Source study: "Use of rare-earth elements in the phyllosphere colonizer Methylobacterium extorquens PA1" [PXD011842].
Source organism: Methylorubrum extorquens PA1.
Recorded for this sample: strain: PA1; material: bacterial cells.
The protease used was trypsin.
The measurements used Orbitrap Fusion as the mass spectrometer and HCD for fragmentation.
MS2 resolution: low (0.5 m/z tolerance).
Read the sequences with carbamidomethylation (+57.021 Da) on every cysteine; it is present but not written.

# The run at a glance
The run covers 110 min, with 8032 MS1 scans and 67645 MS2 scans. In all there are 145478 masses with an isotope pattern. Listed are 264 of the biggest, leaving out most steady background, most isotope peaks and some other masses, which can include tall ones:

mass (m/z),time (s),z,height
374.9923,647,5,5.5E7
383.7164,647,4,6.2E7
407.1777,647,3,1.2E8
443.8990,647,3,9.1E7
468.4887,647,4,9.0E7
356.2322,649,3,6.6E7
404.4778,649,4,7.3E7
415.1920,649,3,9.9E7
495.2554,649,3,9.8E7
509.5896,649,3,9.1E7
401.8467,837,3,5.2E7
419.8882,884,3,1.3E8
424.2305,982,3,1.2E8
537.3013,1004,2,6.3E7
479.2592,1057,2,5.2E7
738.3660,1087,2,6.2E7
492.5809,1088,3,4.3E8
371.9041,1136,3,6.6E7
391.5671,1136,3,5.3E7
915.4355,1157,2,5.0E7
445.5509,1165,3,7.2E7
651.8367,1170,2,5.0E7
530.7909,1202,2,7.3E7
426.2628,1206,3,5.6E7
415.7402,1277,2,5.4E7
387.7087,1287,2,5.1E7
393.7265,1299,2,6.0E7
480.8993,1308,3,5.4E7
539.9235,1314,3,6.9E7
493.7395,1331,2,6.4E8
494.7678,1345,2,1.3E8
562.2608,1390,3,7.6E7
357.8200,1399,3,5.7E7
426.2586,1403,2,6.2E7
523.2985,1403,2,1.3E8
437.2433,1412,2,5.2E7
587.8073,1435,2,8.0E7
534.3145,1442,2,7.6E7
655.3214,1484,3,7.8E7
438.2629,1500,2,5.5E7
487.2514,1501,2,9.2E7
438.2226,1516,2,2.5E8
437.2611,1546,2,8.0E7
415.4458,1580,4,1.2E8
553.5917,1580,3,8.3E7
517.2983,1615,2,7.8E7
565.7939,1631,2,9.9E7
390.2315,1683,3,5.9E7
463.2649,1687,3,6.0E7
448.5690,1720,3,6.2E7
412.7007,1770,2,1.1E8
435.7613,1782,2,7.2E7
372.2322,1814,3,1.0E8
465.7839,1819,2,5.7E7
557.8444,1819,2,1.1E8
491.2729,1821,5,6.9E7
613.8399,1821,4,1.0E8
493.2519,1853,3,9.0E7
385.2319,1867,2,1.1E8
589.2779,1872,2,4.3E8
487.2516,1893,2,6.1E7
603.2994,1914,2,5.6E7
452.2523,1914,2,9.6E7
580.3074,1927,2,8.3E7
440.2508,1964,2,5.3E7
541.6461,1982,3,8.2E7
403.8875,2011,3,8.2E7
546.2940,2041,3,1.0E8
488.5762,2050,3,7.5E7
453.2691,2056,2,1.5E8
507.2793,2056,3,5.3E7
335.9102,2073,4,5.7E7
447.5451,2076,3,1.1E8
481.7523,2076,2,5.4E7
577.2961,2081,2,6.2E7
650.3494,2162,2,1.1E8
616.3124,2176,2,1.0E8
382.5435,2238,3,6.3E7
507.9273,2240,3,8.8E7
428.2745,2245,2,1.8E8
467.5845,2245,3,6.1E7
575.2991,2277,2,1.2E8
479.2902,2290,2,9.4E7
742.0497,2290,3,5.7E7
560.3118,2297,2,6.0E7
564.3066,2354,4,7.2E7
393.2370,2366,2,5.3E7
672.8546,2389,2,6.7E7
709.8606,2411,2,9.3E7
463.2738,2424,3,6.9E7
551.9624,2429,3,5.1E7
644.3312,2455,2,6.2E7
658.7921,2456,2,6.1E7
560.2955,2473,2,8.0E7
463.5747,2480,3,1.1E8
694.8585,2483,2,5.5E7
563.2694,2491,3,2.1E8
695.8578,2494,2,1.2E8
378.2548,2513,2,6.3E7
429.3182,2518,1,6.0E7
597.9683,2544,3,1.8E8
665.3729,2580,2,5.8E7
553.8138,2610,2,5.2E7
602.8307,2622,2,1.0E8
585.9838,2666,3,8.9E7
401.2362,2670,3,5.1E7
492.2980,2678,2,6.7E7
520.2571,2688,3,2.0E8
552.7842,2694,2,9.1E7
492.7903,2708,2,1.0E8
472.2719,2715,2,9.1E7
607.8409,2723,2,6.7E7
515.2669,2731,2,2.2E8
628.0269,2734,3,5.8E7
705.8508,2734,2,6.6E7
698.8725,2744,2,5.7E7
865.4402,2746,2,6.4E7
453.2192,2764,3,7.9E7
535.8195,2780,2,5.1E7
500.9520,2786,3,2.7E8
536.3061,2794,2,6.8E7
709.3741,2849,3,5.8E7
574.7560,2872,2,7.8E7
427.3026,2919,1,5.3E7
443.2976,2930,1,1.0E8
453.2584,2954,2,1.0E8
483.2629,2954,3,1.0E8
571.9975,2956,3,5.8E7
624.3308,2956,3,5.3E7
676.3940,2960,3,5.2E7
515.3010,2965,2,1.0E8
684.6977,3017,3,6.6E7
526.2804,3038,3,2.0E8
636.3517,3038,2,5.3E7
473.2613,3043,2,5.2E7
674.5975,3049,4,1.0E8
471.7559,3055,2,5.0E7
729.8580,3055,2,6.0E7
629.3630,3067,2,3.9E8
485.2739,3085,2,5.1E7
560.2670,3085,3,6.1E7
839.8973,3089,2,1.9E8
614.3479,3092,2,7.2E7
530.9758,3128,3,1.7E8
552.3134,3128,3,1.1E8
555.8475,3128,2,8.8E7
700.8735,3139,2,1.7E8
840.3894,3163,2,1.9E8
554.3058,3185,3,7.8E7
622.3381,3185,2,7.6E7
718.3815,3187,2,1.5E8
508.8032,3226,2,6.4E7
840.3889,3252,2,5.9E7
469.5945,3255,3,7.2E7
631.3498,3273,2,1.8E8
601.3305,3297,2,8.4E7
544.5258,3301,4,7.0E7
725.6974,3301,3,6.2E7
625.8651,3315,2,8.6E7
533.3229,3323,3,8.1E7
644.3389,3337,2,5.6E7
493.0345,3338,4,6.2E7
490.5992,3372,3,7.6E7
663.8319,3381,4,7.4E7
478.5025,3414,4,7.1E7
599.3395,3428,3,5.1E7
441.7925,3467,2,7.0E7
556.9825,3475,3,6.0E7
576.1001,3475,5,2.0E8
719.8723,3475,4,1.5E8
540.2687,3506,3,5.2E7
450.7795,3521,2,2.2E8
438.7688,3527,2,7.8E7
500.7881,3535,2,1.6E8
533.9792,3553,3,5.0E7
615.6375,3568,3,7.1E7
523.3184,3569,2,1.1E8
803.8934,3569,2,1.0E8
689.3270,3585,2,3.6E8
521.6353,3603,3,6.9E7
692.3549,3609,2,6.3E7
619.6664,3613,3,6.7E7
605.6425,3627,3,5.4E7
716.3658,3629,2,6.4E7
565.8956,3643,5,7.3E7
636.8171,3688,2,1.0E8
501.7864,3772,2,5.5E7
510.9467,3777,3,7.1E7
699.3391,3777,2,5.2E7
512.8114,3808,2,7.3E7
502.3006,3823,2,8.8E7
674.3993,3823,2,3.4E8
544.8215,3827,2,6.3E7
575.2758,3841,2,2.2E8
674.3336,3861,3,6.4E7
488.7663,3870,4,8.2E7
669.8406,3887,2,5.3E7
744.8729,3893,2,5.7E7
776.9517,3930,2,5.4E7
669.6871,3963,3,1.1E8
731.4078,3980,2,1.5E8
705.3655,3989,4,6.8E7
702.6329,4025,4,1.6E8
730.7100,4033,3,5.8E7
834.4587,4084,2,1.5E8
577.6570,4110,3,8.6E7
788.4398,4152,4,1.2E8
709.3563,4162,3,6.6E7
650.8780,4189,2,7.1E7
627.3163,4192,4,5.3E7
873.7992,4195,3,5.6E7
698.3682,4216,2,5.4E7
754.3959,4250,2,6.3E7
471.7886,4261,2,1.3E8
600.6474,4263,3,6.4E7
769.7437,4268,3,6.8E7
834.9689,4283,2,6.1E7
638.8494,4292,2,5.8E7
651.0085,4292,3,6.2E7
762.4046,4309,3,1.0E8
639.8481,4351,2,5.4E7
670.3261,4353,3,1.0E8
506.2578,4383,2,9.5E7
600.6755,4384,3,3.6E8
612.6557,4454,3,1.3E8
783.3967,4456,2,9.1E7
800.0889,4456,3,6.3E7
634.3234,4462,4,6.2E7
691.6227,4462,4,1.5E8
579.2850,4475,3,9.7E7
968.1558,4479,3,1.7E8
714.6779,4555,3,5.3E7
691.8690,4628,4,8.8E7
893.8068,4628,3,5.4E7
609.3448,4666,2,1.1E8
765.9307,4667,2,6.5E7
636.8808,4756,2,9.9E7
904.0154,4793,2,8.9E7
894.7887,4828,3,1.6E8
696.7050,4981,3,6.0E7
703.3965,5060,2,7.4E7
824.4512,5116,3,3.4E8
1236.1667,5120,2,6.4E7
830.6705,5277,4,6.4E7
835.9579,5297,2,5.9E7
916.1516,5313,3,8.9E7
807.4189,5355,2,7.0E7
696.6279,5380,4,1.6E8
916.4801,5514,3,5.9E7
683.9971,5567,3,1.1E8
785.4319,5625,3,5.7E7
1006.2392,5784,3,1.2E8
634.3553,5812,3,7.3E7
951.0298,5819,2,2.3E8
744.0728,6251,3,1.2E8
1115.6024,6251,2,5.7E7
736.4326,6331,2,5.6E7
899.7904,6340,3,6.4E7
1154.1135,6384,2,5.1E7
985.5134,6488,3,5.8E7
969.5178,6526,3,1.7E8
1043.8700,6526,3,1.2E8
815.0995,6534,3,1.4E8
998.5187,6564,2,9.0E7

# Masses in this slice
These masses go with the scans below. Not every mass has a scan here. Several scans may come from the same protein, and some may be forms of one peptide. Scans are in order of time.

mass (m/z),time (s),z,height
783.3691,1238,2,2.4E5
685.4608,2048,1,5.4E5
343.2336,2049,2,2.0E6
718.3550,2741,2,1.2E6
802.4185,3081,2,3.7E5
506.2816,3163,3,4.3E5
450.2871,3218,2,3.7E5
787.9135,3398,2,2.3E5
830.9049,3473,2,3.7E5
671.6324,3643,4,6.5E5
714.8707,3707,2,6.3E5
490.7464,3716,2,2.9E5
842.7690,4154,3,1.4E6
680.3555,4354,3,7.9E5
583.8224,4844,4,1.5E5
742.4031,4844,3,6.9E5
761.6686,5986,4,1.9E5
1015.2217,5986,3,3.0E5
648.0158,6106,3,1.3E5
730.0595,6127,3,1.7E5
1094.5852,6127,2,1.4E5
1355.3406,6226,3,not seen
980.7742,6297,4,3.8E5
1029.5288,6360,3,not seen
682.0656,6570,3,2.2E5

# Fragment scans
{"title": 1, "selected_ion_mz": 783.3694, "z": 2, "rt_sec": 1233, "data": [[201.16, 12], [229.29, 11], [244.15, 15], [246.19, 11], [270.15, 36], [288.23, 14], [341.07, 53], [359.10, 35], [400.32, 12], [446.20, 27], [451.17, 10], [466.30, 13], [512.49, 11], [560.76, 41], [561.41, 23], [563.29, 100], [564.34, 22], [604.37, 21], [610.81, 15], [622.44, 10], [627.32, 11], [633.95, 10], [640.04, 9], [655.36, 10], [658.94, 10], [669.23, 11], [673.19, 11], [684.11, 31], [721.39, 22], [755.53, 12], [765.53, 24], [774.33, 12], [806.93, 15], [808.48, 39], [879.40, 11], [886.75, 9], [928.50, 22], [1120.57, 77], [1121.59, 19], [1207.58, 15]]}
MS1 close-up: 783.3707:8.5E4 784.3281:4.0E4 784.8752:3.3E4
Call: [+27.9949]-TASASPSGASSAPPGHR
Assignment confidence: strong, 90%
Competing matches: -
Source protein: histidine kinase (KEC54_15900, A0A1P8QT96, Methylorubrum extorquens)
Peak identities: 201.16 (b2) | 270.15 (b3-H2O) | 288.23 (b3) | 341.07 (b4-H2O) | 359.10 (b4) | 446.20 (b5) | 466.30 (y4) | 512.49 (y11^2) | 560.76 (y12^2) | 563.29 (y5) | 564.34 (y5 M+1) | 604.37 (y13^2) | 640.04 (y14^2) | 669.23 (b8-H2O) | 721.39 (y7) | 774.33 (parent-H2O^2) | 808.48 (y8) | 879.40 (y9) | 1120.57 (y12) | 1121.59 (y12 M+1) | 1207.58 (y13)

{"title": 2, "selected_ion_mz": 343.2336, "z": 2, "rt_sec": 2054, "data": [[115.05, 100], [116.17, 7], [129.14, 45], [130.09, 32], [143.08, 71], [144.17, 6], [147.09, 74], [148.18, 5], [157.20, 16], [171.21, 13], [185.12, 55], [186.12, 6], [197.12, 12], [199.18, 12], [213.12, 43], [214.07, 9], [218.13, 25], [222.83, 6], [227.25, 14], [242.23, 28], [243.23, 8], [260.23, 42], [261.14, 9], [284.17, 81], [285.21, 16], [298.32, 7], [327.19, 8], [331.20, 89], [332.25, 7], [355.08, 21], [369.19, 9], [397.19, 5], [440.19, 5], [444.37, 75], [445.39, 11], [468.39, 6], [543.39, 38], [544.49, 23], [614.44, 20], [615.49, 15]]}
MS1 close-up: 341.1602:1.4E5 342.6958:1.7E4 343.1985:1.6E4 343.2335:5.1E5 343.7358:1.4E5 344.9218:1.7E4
Call: AGLILAK
Assignment confidence: very strong, 99%
Competing matches: -
Source protein: Pantothenate kinase (coaA, A0A1S1P4Z5, Methylorubrum extorquens)
Peak identities: 129.14 (b2 or y1-H2O) | 147.09 (y1) | 218.13 (y2) | 222.83 (y4^2) | 242.23 (b3) | 327.19 (a4) | 331.20 (y3) | 444.37 (y4) | 445.39 (y4 M+1) | 468.39 (b5) | 614.44 (y6)

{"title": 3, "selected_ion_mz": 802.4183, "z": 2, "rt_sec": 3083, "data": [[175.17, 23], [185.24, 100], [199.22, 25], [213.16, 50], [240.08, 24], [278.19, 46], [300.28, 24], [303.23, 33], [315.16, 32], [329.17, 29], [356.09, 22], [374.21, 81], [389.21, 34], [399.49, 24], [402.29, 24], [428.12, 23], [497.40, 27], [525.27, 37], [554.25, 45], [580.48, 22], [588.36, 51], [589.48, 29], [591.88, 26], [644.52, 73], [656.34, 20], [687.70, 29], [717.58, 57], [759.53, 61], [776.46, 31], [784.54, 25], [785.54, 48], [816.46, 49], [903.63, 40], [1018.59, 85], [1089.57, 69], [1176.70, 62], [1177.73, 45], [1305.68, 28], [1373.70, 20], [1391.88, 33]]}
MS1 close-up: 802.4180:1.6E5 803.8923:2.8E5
Call: VLSGASADSVETLAQR
Assignment confidence: very strong, 99%
Competing matches: -
Source protein: Uncharacterized protein (TK0001_3009, A0A2N9AQH6, Methylorubrum extorquens)
Peak identities: 175.17 (y1) | 185.24 (a2) | 213.16 (b2) | 300.28 (b3) | 303.23 (y2) | 329.17 (a4) | 374.21 (y3) | 428.12 (b5) | 497.40 (b6-H2O) | 588.36 (y5) | 717.58 (y6) | 816.46 (y7) | 903.63 (y8) | 1018.59 (y9) | 1089.57 (y10) | 1176.70 (y11) | 1177.73 (y11 M+1) | 1373.70 (y14-H2O) | 1391.88 (y14)

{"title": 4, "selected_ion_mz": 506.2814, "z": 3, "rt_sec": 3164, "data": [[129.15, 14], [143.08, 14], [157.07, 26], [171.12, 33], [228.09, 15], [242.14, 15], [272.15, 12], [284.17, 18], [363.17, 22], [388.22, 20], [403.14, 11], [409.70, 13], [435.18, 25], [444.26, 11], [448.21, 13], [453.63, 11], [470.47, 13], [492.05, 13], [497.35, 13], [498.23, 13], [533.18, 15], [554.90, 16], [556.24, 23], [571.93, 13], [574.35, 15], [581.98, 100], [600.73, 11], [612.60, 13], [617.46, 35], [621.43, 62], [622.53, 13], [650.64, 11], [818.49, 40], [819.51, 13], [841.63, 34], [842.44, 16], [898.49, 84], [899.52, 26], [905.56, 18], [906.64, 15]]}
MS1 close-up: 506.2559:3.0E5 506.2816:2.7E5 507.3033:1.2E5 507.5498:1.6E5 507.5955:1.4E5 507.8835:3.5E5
Call: IGLAPCSPFAVTKR
Assignment confidence: very strong, 99%
Competing matches: -
Source protein: 8-oxoguanine deaminase (KEC54_16810, A0AAX3WC25, Methylorubrum extorquens)
Peak identities: 143.08 (a2) | 157.07 (y1-H2O) | 171.12 (b2) | 284.17 (b3) | 388.22 (y10^3) | 409.70 (y7^2) | 453.63 (y8^2) | 533.18 (y9^2) | 574.35 (y5) | 581.98 (y10^2) | 617.46 (y11^2) | 818.49 (y7) | 819.51 (y7 M+1) | 905.56 (y8)

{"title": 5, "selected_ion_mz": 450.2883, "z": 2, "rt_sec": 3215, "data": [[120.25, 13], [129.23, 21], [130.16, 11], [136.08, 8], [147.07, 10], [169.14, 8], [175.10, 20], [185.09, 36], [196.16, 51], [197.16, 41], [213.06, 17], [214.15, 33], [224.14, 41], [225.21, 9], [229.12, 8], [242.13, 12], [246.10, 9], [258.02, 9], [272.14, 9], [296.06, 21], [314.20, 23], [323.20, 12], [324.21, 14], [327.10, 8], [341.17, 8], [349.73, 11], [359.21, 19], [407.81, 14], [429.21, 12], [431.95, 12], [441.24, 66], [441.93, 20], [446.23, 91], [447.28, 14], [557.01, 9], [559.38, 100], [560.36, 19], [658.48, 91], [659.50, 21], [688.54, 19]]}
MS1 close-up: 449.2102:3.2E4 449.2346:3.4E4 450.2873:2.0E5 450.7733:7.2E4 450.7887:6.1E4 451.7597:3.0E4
Call: QIVLSLAR
Assignment confidence: weak, 50%
Competing matches: QLVLSLAR, weak, 50%
Source protein: FAD-binding oxidoreductase (KEC54_00880, A0AAX3WFI2, Methylorubrum extorquens)
Peak identities, taking the likeliest candidate: 175.10 (y1) | 214.15 (a2) | 224.14 (b2-H2O or y4^2) | 229.12 (y2-NH3) | 242.13 (b2) | 246.10 (y2) | 323.20 (b3-H2O) | 324.21 (b3-NH3) | 341.17 (b3) | 359.21 (y3) | 429.21 (y4-NH3) | 441.24 (parent-H2O^2) | 446.23 (y4) | 447.28 (y4 M+1) | 559.38 (y5) | 560.36 (y5 M+1) | 658.48 (y6) | 659.50 (y6 M+1)

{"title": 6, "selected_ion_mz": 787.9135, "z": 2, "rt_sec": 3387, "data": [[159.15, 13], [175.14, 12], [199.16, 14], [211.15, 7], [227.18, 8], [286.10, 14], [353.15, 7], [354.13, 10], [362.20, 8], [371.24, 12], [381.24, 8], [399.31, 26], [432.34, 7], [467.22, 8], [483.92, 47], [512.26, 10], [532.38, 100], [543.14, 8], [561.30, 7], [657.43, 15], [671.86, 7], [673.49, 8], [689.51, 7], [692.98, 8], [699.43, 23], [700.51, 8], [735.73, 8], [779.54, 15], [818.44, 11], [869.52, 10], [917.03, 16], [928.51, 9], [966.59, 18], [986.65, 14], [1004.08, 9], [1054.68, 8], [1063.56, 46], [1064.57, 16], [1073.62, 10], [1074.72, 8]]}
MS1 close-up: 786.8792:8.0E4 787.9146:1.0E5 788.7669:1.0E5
Call: LLGDLPPPDAPEGQR
Assignment confidence: very strong, 98%
Competing matches: -
Source protein: histidine kinase (KEC54_15900, A0A1P8QT96, Methylorubrum extorquens)
Peak identities: 175.14 (y1) | 199.16 (a2) | 227.18 (b2) | 371.24 (a4) | 381.24 (b4-H2O) | 399.31 (b4) | 483.92 (y9^2) | 512.26 (b5) | 532.38 (y10^2) | 657.43 (y6) | 689.51 (b7-NH3) | 869.52 (y8) | 966.59 (y9) | 1063.56 (y10) | 1064.57 (y10 M+1)

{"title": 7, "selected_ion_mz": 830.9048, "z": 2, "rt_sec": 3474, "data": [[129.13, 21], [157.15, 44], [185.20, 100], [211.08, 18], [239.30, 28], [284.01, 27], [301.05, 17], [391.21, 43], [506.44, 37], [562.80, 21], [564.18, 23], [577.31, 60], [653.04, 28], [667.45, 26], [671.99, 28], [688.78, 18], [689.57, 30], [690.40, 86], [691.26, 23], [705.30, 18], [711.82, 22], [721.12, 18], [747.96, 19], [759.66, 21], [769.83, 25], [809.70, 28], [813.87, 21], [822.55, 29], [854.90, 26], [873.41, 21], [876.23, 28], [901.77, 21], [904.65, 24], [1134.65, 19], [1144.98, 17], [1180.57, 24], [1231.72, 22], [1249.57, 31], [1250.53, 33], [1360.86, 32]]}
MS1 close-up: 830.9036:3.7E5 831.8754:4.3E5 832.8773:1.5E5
Call: ALVQDDDTILADSER
Assignment confidence: very strong, 99%
Competing matches: -
Source protein: 8-oxoguanine deaminase (KEC54_16810, A0AAX3WC25, Methylorubrum extorquens)
Peak identities: 157.15 (a2) | 185.20 (b2) | 391.21 (y3) | 506.44 (y4) | 577.31 (y5) | 689.57 (y12^2) | 690.40 (y6) | 691.26 (y6 M+1) | 904.65 (y8) | 1134.65 (y10) | 1249.57 (y11)

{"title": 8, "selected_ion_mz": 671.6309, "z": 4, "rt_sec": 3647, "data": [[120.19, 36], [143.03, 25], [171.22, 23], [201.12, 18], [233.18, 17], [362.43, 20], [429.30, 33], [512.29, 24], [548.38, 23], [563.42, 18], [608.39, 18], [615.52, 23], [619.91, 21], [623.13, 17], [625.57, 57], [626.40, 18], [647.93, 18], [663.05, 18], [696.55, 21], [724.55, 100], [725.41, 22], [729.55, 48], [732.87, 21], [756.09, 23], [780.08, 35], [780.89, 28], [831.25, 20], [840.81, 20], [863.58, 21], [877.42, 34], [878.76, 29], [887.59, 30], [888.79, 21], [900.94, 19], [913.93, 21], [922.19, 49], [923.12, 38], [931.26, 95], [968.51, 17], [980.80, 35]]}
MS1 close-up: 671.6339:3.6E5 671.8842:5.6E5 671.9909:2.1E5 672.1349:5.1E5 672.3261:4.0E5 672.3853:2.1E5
Call: RGIQGLVVSNTTIARPTSLVESSVAK
Assignment confidence: strong, 90%
Competing matches: -
Source protein: a variant or close relative of Dihydroorotate dehydrogenase (quinone) (pyrD, A0AAX3WQ63, Methylorubrum extorquens)
Peak identities: 201.12 (y2-NH3) | 512.29 (b5) | 563.42 (b11^2) | 608.39 (b6-NH3) | 625.57 (b6) | 626.40 (b6 M+1) | 724.55 (b7) | 725.41 (b7 M+1) | 729.55 (y14^2) | 780.08 (y15^2) | 878.76 (y17-H2O^2) | 887.59 (y17^2) | 931.26 (y18^2) | 980.80 (y19^2)

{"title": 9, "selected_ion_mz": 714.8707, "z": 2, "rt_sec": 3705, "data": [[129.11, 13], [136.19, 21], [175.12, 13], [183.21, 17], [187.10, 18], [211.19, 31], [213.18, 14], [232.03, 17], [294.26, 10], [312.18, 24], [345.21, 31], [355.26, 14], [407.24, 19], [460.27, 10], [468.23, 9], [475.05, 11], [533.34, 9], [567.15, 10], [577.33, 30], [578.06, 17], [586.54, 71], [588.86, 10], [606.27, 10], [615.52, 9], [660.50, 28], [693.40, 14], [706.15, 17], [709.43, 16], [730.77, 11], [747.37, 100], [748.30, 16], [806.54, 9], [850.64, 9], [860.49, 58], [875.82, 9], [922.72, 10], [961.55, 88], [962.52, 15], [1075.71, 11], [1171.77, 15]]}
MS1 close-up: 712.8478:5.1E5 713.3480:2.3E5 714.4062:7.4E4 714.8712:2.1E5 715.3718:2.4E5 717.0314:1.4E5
Call: ADAPLTLSAEDIGR
Assignment confidence: very strong, 99%
Competing matches: -
Source protein: Pantothenate kinase (coaA, A0A1S1P4Z5, Methylorubrum extorquens)
Peak identities: 175.12 (y1) | 187.10 (b2) | 232.03 (y2) | 345.21 (y3) | 355.26 (b4) | 460.27 (y4) | 468.23 (b5) | 577.33 (y11-H2O^2) | 586.54 (y11^2) | 660.50 (y6) | 706.15 (parent-H2O^2) | 747.37 (y7) | 748.30 (y7 M+1) | 860.49 (y8) | 961.55 (y9) | 962.52 (y9 M+1) | 1171.77 (y11)

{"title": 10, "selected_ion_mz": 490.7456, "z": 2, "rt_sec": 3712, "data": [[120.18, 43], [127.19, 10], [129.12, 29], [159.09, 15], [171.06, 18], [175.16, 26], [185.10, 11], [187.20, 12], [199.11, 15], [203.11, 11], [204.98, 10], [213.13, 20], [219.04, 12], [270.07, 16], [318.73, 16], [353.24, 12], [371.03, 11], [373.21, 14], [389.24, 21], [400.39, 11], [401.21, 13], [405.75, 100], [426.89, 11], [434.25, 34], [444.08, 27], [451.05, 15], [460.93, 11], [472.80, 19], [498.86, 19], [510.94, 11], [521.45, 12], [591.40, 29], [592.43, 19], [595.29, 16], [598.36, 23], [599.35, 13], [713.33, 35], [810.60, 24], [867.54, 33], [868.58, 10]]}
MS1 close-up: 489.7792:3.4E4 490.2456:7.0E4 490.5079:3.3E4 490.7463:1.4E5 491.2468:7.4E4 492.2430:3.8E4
Call: IGPDFFER
Assignment confidence: very strong, 99%
Competing matches: -
Source protein: Putative molybdopterin oxidoreductase (TK0001_2812, A0A2N9APY1, Methylorubrum extorquens)
Peak identities: 120.18 (imm F) | 171.06 (b2) | 175.16 (y1) | 405.75 (y6^2) | 434.25 (y7^2) | 451.05 (y3) | 598.36 (y4) | 713.33 (y5) | 810.60 (y6) | 867.54 (y7) | 868.58 (y7 M+1)

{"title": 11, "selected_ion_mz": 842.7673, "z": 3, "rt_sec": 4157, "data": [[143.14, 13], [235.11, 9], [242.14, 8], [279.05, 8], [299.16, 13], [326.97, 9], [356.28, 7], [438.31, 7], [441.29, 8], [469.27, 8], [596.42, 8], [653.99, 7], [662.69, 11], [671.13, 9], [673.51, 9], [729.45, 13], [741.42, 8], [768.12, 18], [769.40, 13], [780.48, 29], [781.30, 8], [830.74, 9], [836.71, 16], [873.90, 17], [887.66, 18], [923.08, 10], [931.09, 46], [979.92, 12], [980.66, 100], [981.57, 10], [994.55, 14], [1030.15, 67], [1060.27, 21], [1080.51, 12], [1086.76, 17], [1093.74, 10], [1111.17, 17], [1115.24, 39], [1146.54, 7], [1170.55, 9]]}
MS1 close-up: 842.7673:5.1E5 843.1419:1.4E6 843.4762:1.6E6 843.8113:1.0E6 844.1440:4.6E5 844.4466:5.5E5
Call: no peptide assigned

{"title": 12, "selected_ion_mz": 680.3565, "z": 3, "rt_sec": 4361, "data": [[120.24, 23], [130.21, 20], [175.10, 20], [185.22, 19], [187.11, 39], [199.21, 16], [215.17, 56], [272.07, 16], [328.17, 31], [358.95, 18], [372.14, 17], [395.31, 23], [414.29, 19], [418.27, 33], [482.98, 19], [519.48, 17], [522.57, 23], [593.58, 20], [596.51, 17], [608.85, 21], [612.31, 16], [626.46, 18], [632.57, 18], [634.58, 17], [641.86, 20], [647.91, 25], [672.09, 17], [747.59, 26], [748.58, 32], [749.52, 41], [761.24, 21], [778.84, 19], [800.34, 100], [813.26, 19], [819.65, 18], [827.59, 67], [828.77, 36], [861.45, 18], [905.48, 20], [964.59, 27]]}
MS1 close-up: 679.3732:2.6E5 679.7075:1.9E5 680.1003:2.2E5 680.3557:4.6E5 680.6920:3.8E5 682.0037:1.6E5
Call: VDLITTDGFLHPNAELQR
Assignment confidence: strong, 90%
Competing matches: -
Source protein: Pantothenate kinase (coaA, A0A1S1P4Z5, Methylorubrum extorquens)
Peak identities: 120.24 (imm F) | 175.10 (y1) | 187.11 (a2) | 215.17 (b2) | 328.17 (b3) | 414.29 (y7^2) | 482.98 (y8^2) | 632.57 (y11-H2O^2) | 749.52 (y13^2) | 800.34 (y14^2) | 827.59 (y7) | 828.77 (y7 M+1) | 964.59 (y8)

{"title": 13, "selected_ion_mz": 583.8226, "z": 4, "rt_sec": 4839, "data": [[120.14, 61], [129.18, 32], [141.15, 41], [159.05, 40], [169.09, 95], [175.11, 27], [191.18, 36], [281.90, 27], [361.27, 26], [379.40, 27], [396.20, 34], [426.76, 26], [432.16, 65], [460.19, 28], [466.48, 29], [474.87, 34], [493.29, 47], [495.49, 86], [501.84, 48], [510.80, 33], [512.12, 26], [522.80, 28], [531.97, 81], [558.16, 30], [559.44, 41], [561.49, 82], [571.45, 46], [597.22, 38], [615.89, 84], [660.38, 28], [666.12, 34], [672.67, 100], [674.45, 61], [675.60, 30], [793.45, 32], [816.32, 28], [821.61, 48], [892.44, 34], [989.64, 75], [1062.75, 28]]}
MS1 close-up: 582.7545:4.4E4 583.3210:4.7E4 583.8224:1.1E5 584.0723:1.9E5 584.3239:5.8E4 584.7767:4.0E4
Call: SVKHDVSVPIPAIPAFLEAADR
Assignment confidence: very strong, 99%
Competing matches: -
Source protein: FAD-binding oxidoreductase (KEC54_00880, A0AAX3WFI2, Methylorubrum extorquens)
Peak identities: 120.14 (imm F) | 159.05 (a2) | 175.11 (y1) | 361.27 (y3) | 426.76 (b8^2) | 432.16 (y4) | 466.48 (b9-H2O^2) | 495.49 (y9^2) | 531.97 (b10^2) | 561.49 (y5) | 615.89 (b12^2) | 672.67 (b13^2) | 674.45 (y6) | 675.60 (y6 M+1) | 821.61 (y7) | 892.44 (y8) | 989.64 (y9) | 1062.75 (b10)

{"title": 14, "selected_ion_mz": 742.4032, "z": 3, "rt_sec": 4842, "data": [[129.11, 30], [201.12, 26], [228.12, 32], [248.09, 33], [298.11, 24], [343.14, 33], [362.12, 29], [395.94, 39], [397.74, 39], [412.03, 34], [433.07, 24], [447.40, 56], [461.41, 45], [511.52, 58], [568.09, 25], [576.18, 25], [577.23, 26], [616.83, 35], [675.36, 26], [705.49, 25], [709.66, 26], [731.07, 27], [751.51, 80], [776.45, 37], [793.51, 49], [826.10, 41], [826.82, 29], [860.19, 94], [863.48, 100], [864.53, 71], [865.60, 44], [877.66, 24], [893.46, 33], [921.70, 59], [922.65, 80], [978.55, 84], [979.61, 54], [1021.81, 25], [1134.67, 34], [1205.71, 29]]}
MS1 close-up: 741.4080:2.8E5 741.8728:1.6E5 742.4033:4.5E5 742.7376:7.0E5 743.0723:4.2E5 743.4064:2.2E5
Call: VGDRIPLIGVGGIDSAEAAWTK
Assignment confidence: very strong, 99%
Competing matches: -
Source protein: Dihydroorotate dehydrogenase (quinone) (pyrD, A0AAX3WQ63, Methylorubrum extorquens)
Peak identities: 129.11 (a2 or y1-H2O) | 248.09 (y2) | 433.07 (b8^2) | 461.41 (b9^2) | 568.09 (b12^2) | 576.18 (y5) | 705.49 (y6) | 709.66 (y21^3) | 751.51 (b7) | 776.45 (y7) | 863.48 (y8) | 921.70 (b9) | 978.55 (y9) | 979.61 (y9 M+1) | 1134.67 (b12) | 1205.71 (y12)

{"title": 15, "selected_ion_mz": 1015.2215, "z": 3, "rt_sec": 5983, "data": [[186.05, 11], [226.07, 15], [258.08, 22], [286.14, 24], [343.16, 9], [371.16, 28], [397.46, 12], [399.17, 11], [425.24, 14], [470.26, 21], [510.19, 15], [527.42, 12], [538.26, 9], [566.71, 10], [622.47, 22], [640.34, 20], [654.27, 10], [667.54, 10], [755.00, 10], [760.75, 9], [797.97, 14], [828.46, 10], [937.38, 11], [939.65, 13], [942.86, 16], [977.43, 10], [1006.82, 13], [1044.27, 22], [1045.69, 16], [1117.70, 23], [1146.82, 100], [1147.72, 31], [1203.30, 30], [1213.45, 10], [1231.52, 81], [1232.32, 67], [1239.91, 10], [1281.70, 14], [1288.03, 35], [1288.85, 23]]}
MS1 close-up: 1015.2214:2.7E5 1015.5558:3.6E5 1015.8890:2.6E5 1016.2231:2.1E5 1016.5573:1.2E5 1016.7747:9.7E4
Call: VADALLGLGFGFVEVGGVVPQPQPGNPRPR
Assignment confidence: strong, 90%
Competing matches: -
Source protein: Dihydroorotate dehydrogenase (quinone) (pyrD, A0AAX3WQ63, Methylorubrum extorquens)
Peak identities: 258.08 (a3) | 286.14 (b3) | 397.46 (y7^2) | 470.26 (b5) | 640.34 (b7) | 828.46 (y16^2) | 939.65 (b10-H2O) | 1044.27 (y20^2) | 1117.70 (y21^2) | 1231.52 (y24^2) | 1288.03 (y25^2)

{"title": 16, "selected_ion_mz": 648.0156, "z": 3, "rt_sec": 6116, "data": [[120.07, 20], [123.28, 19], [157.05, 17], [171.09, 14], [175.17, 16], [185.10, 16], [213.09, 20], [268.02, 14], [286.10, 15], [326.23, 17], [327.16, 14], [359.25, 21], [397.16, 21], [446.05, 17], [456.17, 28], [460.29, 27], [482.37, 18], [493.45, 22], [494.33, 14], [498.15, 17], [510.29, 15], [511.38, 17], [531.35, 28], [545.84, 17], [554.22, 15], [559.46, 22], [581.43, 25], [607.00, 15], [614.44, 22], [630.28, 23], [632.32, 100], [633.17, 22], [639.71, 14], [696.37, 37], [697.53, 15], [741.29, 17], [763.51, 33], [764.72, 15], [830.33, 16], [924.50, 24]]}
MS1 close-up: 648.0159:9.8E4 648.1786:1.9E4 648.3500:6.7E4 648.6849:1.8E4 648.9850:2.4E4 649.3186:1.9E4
Call: IAPDIALEGLDAMTATALR
Assignment confidence: very strong, 99%
Competing matches: -
Source protein: Dihydroorotate dehydrogenase (quinone) (pyrD, A0AAX3WQ63, Methylorubrum extorquens)
Peak identities: 157.05 (a2 or y1-H2O) | 175.17 (y1) | 185.10 (b2) | 359.25 (y3) | 397.16 (b4) | 460.29 (y4) | 510.29 (b5) | 531.35 (y5) | 545.84 (b11-H2O^2) | 581.43 (b6) | 614.44 (y6-H2O) | 632.32 (y6) | 633.17 (y6 M+1) | 763.51 (y7)

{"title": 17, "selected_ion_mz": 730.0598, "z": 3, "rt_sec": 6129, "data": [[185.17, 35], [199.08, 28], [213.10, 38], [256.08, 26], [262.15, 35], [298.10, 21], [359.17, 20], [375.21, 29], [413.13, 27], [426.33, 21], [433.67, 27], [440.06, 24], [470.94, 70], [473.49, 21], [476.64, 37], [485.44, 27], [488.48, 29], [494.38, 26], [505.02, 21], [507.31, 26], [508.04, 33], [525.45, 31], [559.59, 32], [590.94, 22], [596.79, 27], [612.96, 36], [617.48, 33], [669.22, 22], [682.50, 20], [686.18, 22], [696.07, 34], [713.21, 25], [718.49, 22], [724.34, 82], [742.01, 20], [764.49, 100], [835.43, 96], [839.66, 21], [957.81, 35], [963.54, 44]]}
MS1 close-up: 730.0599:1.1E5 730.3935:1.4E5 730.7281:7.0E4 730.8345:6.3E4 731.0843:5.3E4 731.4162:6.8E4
Call: VLAAAQDGLGDTIQAFELISR
Assignment confidence: very strong, 99%
Competing matches: -
Source protein: FAD-binding oxidoreductase (KEC54_00880, A0AAX3WFI2, Methylorubrum extorquens)
Peak identities: 185.17 (a2) | 213.10 (b2) | 256.08 (a3) | 262.15 (y2) | 375.21 (y3) | 426.33 (b5) | 488.48 (y4) | 617.48 (y5) | 669.22 (b7) | 713.21 (b15^2) | 724.34 (parent-H2O^3) | 764.49 (y6) | 835.43 (y7) | 839.66 (b9) | 963.54 (y8)

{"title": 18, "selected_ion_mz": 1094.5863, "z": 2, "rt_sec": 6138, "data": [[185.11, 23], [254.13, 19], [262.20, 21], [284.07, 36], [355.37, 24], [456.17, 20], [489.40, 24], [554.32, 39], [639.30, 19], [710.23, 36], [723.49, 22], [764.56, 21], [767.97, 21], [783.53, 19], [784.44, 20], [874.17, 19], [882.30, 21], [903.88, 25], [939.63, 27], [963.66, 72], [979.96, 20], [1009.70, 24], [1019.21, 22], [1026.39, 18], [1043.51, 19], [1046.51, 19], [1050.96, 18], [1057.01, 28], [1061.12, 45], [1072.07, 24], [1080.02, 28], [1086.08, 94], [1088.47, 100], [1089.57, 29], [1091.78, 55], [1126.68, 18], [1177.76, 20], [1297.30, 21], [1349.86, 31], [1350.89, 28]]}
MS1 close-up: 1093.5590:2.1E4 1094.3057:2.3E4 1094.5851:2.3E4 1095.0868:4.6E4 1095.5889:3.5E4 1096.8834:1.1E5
Same neutral mass as scan 17, at another charge and at about the same time. Shared peaks include that scan's y2, y6 and y8.
Call: VLAAAQDGLGDTIQAFELISR
Assignment confidence: strong, 90%
Competing matches: -
Source protein: FAD-binding oxidoreductase (KEC54_00880, A0AAX3WFI2, Methylorubrum extorquens)
Peak identities: 262.20 (y2) | 355.37 (b4) | 554.32 (b6) | 764.56 (y6) | 882.30 (y16^2) | 963.66 (y8) | 1177.76 (y10) | 1349.86 (y12) | 1350.89 (y12 M+1)

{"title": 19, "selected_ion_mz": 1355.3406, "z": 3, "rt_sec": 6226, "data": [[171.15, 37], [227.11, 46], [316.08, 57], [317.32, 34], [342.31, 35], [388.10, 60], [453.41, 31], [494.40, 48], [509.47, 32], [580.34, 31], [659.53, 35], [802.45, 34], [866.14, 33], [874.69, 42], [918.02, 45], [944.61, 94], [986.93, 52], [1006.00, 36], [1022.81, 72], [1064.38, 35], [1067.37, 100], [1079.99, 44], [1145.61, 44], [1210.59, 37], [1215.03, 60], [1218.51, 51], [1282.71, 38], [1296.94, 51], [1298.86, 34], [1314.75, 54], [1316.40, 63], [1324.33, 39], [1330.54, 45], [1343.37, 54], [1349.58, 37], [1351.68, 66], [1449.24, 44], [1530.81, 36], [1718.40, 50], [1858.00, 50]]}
Call: unassigned

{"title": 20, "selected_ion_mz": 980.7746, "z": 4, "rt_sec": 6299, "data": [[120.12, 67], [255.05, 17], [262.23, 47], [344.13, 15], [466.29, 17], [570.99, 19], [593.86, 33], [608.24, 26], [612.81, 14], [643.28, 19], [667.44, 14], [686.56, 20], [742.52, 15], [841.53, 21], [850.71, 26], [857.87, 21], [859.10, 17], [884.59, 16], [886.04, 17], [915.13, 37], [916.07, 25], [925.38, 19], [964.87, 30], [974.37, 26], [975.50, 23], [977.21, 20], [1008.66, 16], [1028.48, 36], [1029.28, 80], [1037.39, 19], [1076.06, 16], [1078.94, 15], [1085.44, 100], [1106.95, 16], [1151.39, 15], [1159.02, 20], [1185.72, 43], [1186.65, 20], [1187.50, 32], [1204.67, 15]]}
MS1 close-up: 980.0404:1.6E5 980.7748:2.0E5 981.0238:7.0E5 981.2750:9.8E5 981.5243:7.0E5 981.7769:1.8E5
Call: GLSLLPPRRPPADDASLAVELFGQSFPNPVGLAAGFDK
Assignment confidence: strong, 90%
Competing matches: -
Source protein: Dihydroorotate dehydrogenase (quinone) (pyrD, A0AAX3WQ63, Methylorubrum extorquens)
Peak identities: 120.12 (imm F) | 262.23 (y2) | 466.29 (y4) | 608.24 (y6) | 643.28 (b19^3) | 974.37 (y10) | 1028.48 (b20^2) | 1085.44 (b21^2) | 1159.02 (b22^2) | 1185.72 (y12) | 1186.65 (y12 M+1) | 1187.50 (b23^2)

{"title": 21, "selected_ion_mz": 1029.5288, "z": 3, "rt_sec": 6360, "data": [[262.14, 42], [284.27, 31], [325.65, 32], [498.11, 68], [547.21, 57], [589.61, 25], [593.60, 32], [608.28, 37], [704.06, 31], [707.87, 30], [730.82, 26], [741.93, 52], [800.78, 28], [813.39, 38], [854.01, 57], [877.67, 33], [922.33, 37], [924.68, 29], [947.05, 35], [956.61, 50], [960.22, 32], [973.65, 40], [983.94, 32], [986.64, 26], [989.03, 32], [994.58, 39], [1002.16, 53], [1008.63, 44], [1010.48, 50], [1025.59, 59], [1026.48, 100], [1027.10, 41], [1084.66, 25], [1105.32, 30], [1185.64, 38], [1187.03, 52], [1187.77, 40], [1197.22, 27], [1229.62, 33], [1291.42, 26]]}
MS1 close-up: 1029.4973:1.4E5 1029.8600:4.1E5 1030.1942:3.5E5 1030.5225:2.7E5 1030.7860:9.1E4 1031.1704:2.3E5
Relative to scan 20, the neutral mass is about 833.50 Da lighter. Shared peaks include scan 20's y2, y6 and y12. Moved by the same mass, divided by the ion's charge: scan 20's b22^2 to 741.93 (b14^2 here).
Call: RPPADDASLAVELFGQSFPNPVGLAAGFDK
Assignment confidence: weak, 60%
Competing matches: -
Source protein: Dihydroorotate dehydrogenase (quinone) (pyrD, A0AAX3WQ63, Methylorubrum extorquens), if the peptide is right
Peak identities: 262.14 (y2) | 547.21 (b11^2) | 608.28 (y6) | 741.93 (b14^2) | 877.67 (y9 or b17^2) | 924.68 (y18-NH3^2) | 994.58 (b10) | 1185.64 (y12)

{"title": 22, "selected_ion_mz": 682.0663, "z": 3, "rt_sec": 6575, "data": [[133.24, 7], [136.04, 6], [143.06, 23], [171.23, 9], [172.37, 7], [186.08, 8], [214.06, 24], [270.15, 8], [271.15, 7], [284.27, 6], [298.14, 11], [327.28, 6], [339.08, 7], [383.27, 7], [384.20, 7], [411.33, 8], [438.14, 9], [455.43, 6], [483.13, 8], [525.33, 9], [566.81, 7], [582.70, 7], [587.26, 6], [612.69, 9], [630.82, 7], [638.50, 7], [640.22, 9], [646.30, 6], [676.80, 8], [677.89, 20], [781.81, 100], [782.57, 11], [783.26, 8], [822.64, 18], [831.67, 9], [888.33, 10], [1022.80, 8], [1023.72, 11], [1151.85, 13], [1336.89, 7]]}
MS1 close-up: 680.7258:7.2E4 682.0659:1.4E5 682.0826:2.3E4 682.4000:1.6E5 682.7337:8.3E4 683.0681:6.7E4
Call: GLVNVPEAIETVLALIQHK
Assignment confidence: very strong, 99%
Competing matches: -
Source protein: histidine kinase (KEC54_15900, A0A1P8QT96, Methylorubrum extorquens)
Peak identities: 143.06 (y2^2 or a2) | 171.23 (b2) | 270.15 (b3) | 284.27 (y2) | 384.20 (b4) | 455.43 (a5) | 525.33 (y4) | 638.50 (y5) | 781.81 (y14^2) | 822.64 (y7) | 888.33 (y16^2) | 1151.85 (y10)

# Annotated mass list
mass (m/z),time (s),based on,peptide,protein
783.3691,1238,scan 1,[+27.9949]-TASASPSGASSAPPGHR,histidine kinase (A0A1P8QT96)
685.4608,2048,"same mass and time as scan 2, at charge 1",AGLILAK,coaA
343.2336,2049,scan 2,AGLILAK,coaA
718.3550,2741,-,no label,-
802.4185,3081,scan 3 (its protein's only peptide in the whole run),VLSGASADSVETLAQR,Uncharacterized protein (A0A2N9AQH6) (rests on one peptide)
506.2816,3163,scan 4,IGLAPCSPFAVTKR,8-oxoguanine deaminase (A0AAX3WC25)
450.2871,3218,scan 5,QIVLSLAR (I or L uncertain),FAD-binding oxidoreductase (A0AAX3WFI2)
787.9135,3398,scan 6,LLGDLPPPDAPEGQR,histidine kinase (A0A1P8QT96)
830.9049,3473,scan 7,ALVQDDDTILADSER,8-oxoguanine deaminase (A0AAX3WC25)
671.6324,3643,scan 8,RGIQGLVVSNTTIARPTSLVESSVAK,a variant or close relative of pyrD
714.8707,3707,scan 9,ADAPLTLSAEDIGR,coaA
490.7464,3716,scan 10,IGPDFFER,Putative molybdopterin oxidoreductase (A0A2N9APY1)
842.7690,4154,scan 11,no label,-
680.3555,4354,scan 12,VDLITTDGFLHPNAELQR,coaA
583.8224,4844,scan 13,SVKHDVSVPIPAIPAFLEAADR,FAD-binding oxidoreductase (A0AAX3WFI2)
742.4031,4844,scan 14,VGDRIPLIGVGGIDSAEAAWTK,pyrD
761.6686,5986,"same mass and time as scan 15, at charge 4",VADALLGLGFGFVEVGGVVPQPQPGNPRPR,pyrD
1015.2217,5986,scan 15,VADALLGLGFGFVEVGGVVPQPQPGNPRPR,pyrD
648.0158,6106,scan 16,IAPDIALEGLDAMTATALR,pyrD
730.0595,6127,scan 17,VLAAAQDGLGDTIQAFELISR,FAD-binding oxidoreductase (A0AAX3WFI2)
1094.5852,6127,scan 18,VLAAAQDGLGDTIQAFELISR,FAD-binding oxidoreductase (A0AAX3WFI2)
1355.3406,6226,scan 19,no label,-
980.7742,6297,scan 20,GLSLLPPRRPPADDASLAVELFGQSFPNPVGLAAGFDK,pyrD
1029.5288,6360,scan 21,RPPADDASLAVELFGQSFPNPVGLAAGFDK (uncertain),"pyrD, if the peptide is right"
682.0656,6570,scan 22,GLVNVPEAIETVLALIQHK,histidine kinase (A0A1P8QT96)

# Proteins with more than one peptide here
- Scans 1, 6 and 22: 3 peptides of histidine kinase (KEC54_15900, A0A1P8QT96, Methylorubrum extorquens). These scans cover residues 2-18, 377-391 and 429-447 of its 577 residues.
- Scans 2, 9 and 12: 3 peptides of Pantothenate kinase (coaA, A0A1S1P4Z5, Methylorubrum extorquens). These scans cover residues 44-57, 141-158 and 317-323 of its 337 residues.
- Scans 4 and 7: 2 peptides of 8-oxoguanine deaminase (KEC54_16810, A0AAX3WC25, Methylorubrum extorquens). These scans cover residues 174-188 and 204-217 of its 454 residues.
- Scans 5, 13, 17 and 18: 3 peptides of FAD-binding oxidoreductase (KEC54_00880, A0AAX3WFI2, Methylorubrum extorquens). These scans cover residues 92-99, 242-262 and 345-366 of its 465 residues.
- Scans 8, 14, 15, 16 and 20: 5 peptides of Dihydroorotate dehydrogenase (quinone) (pyrD, A0AAX3WQ63, Methylorubrum extorquens) or of its close relatives. Scan 21 may belong here too.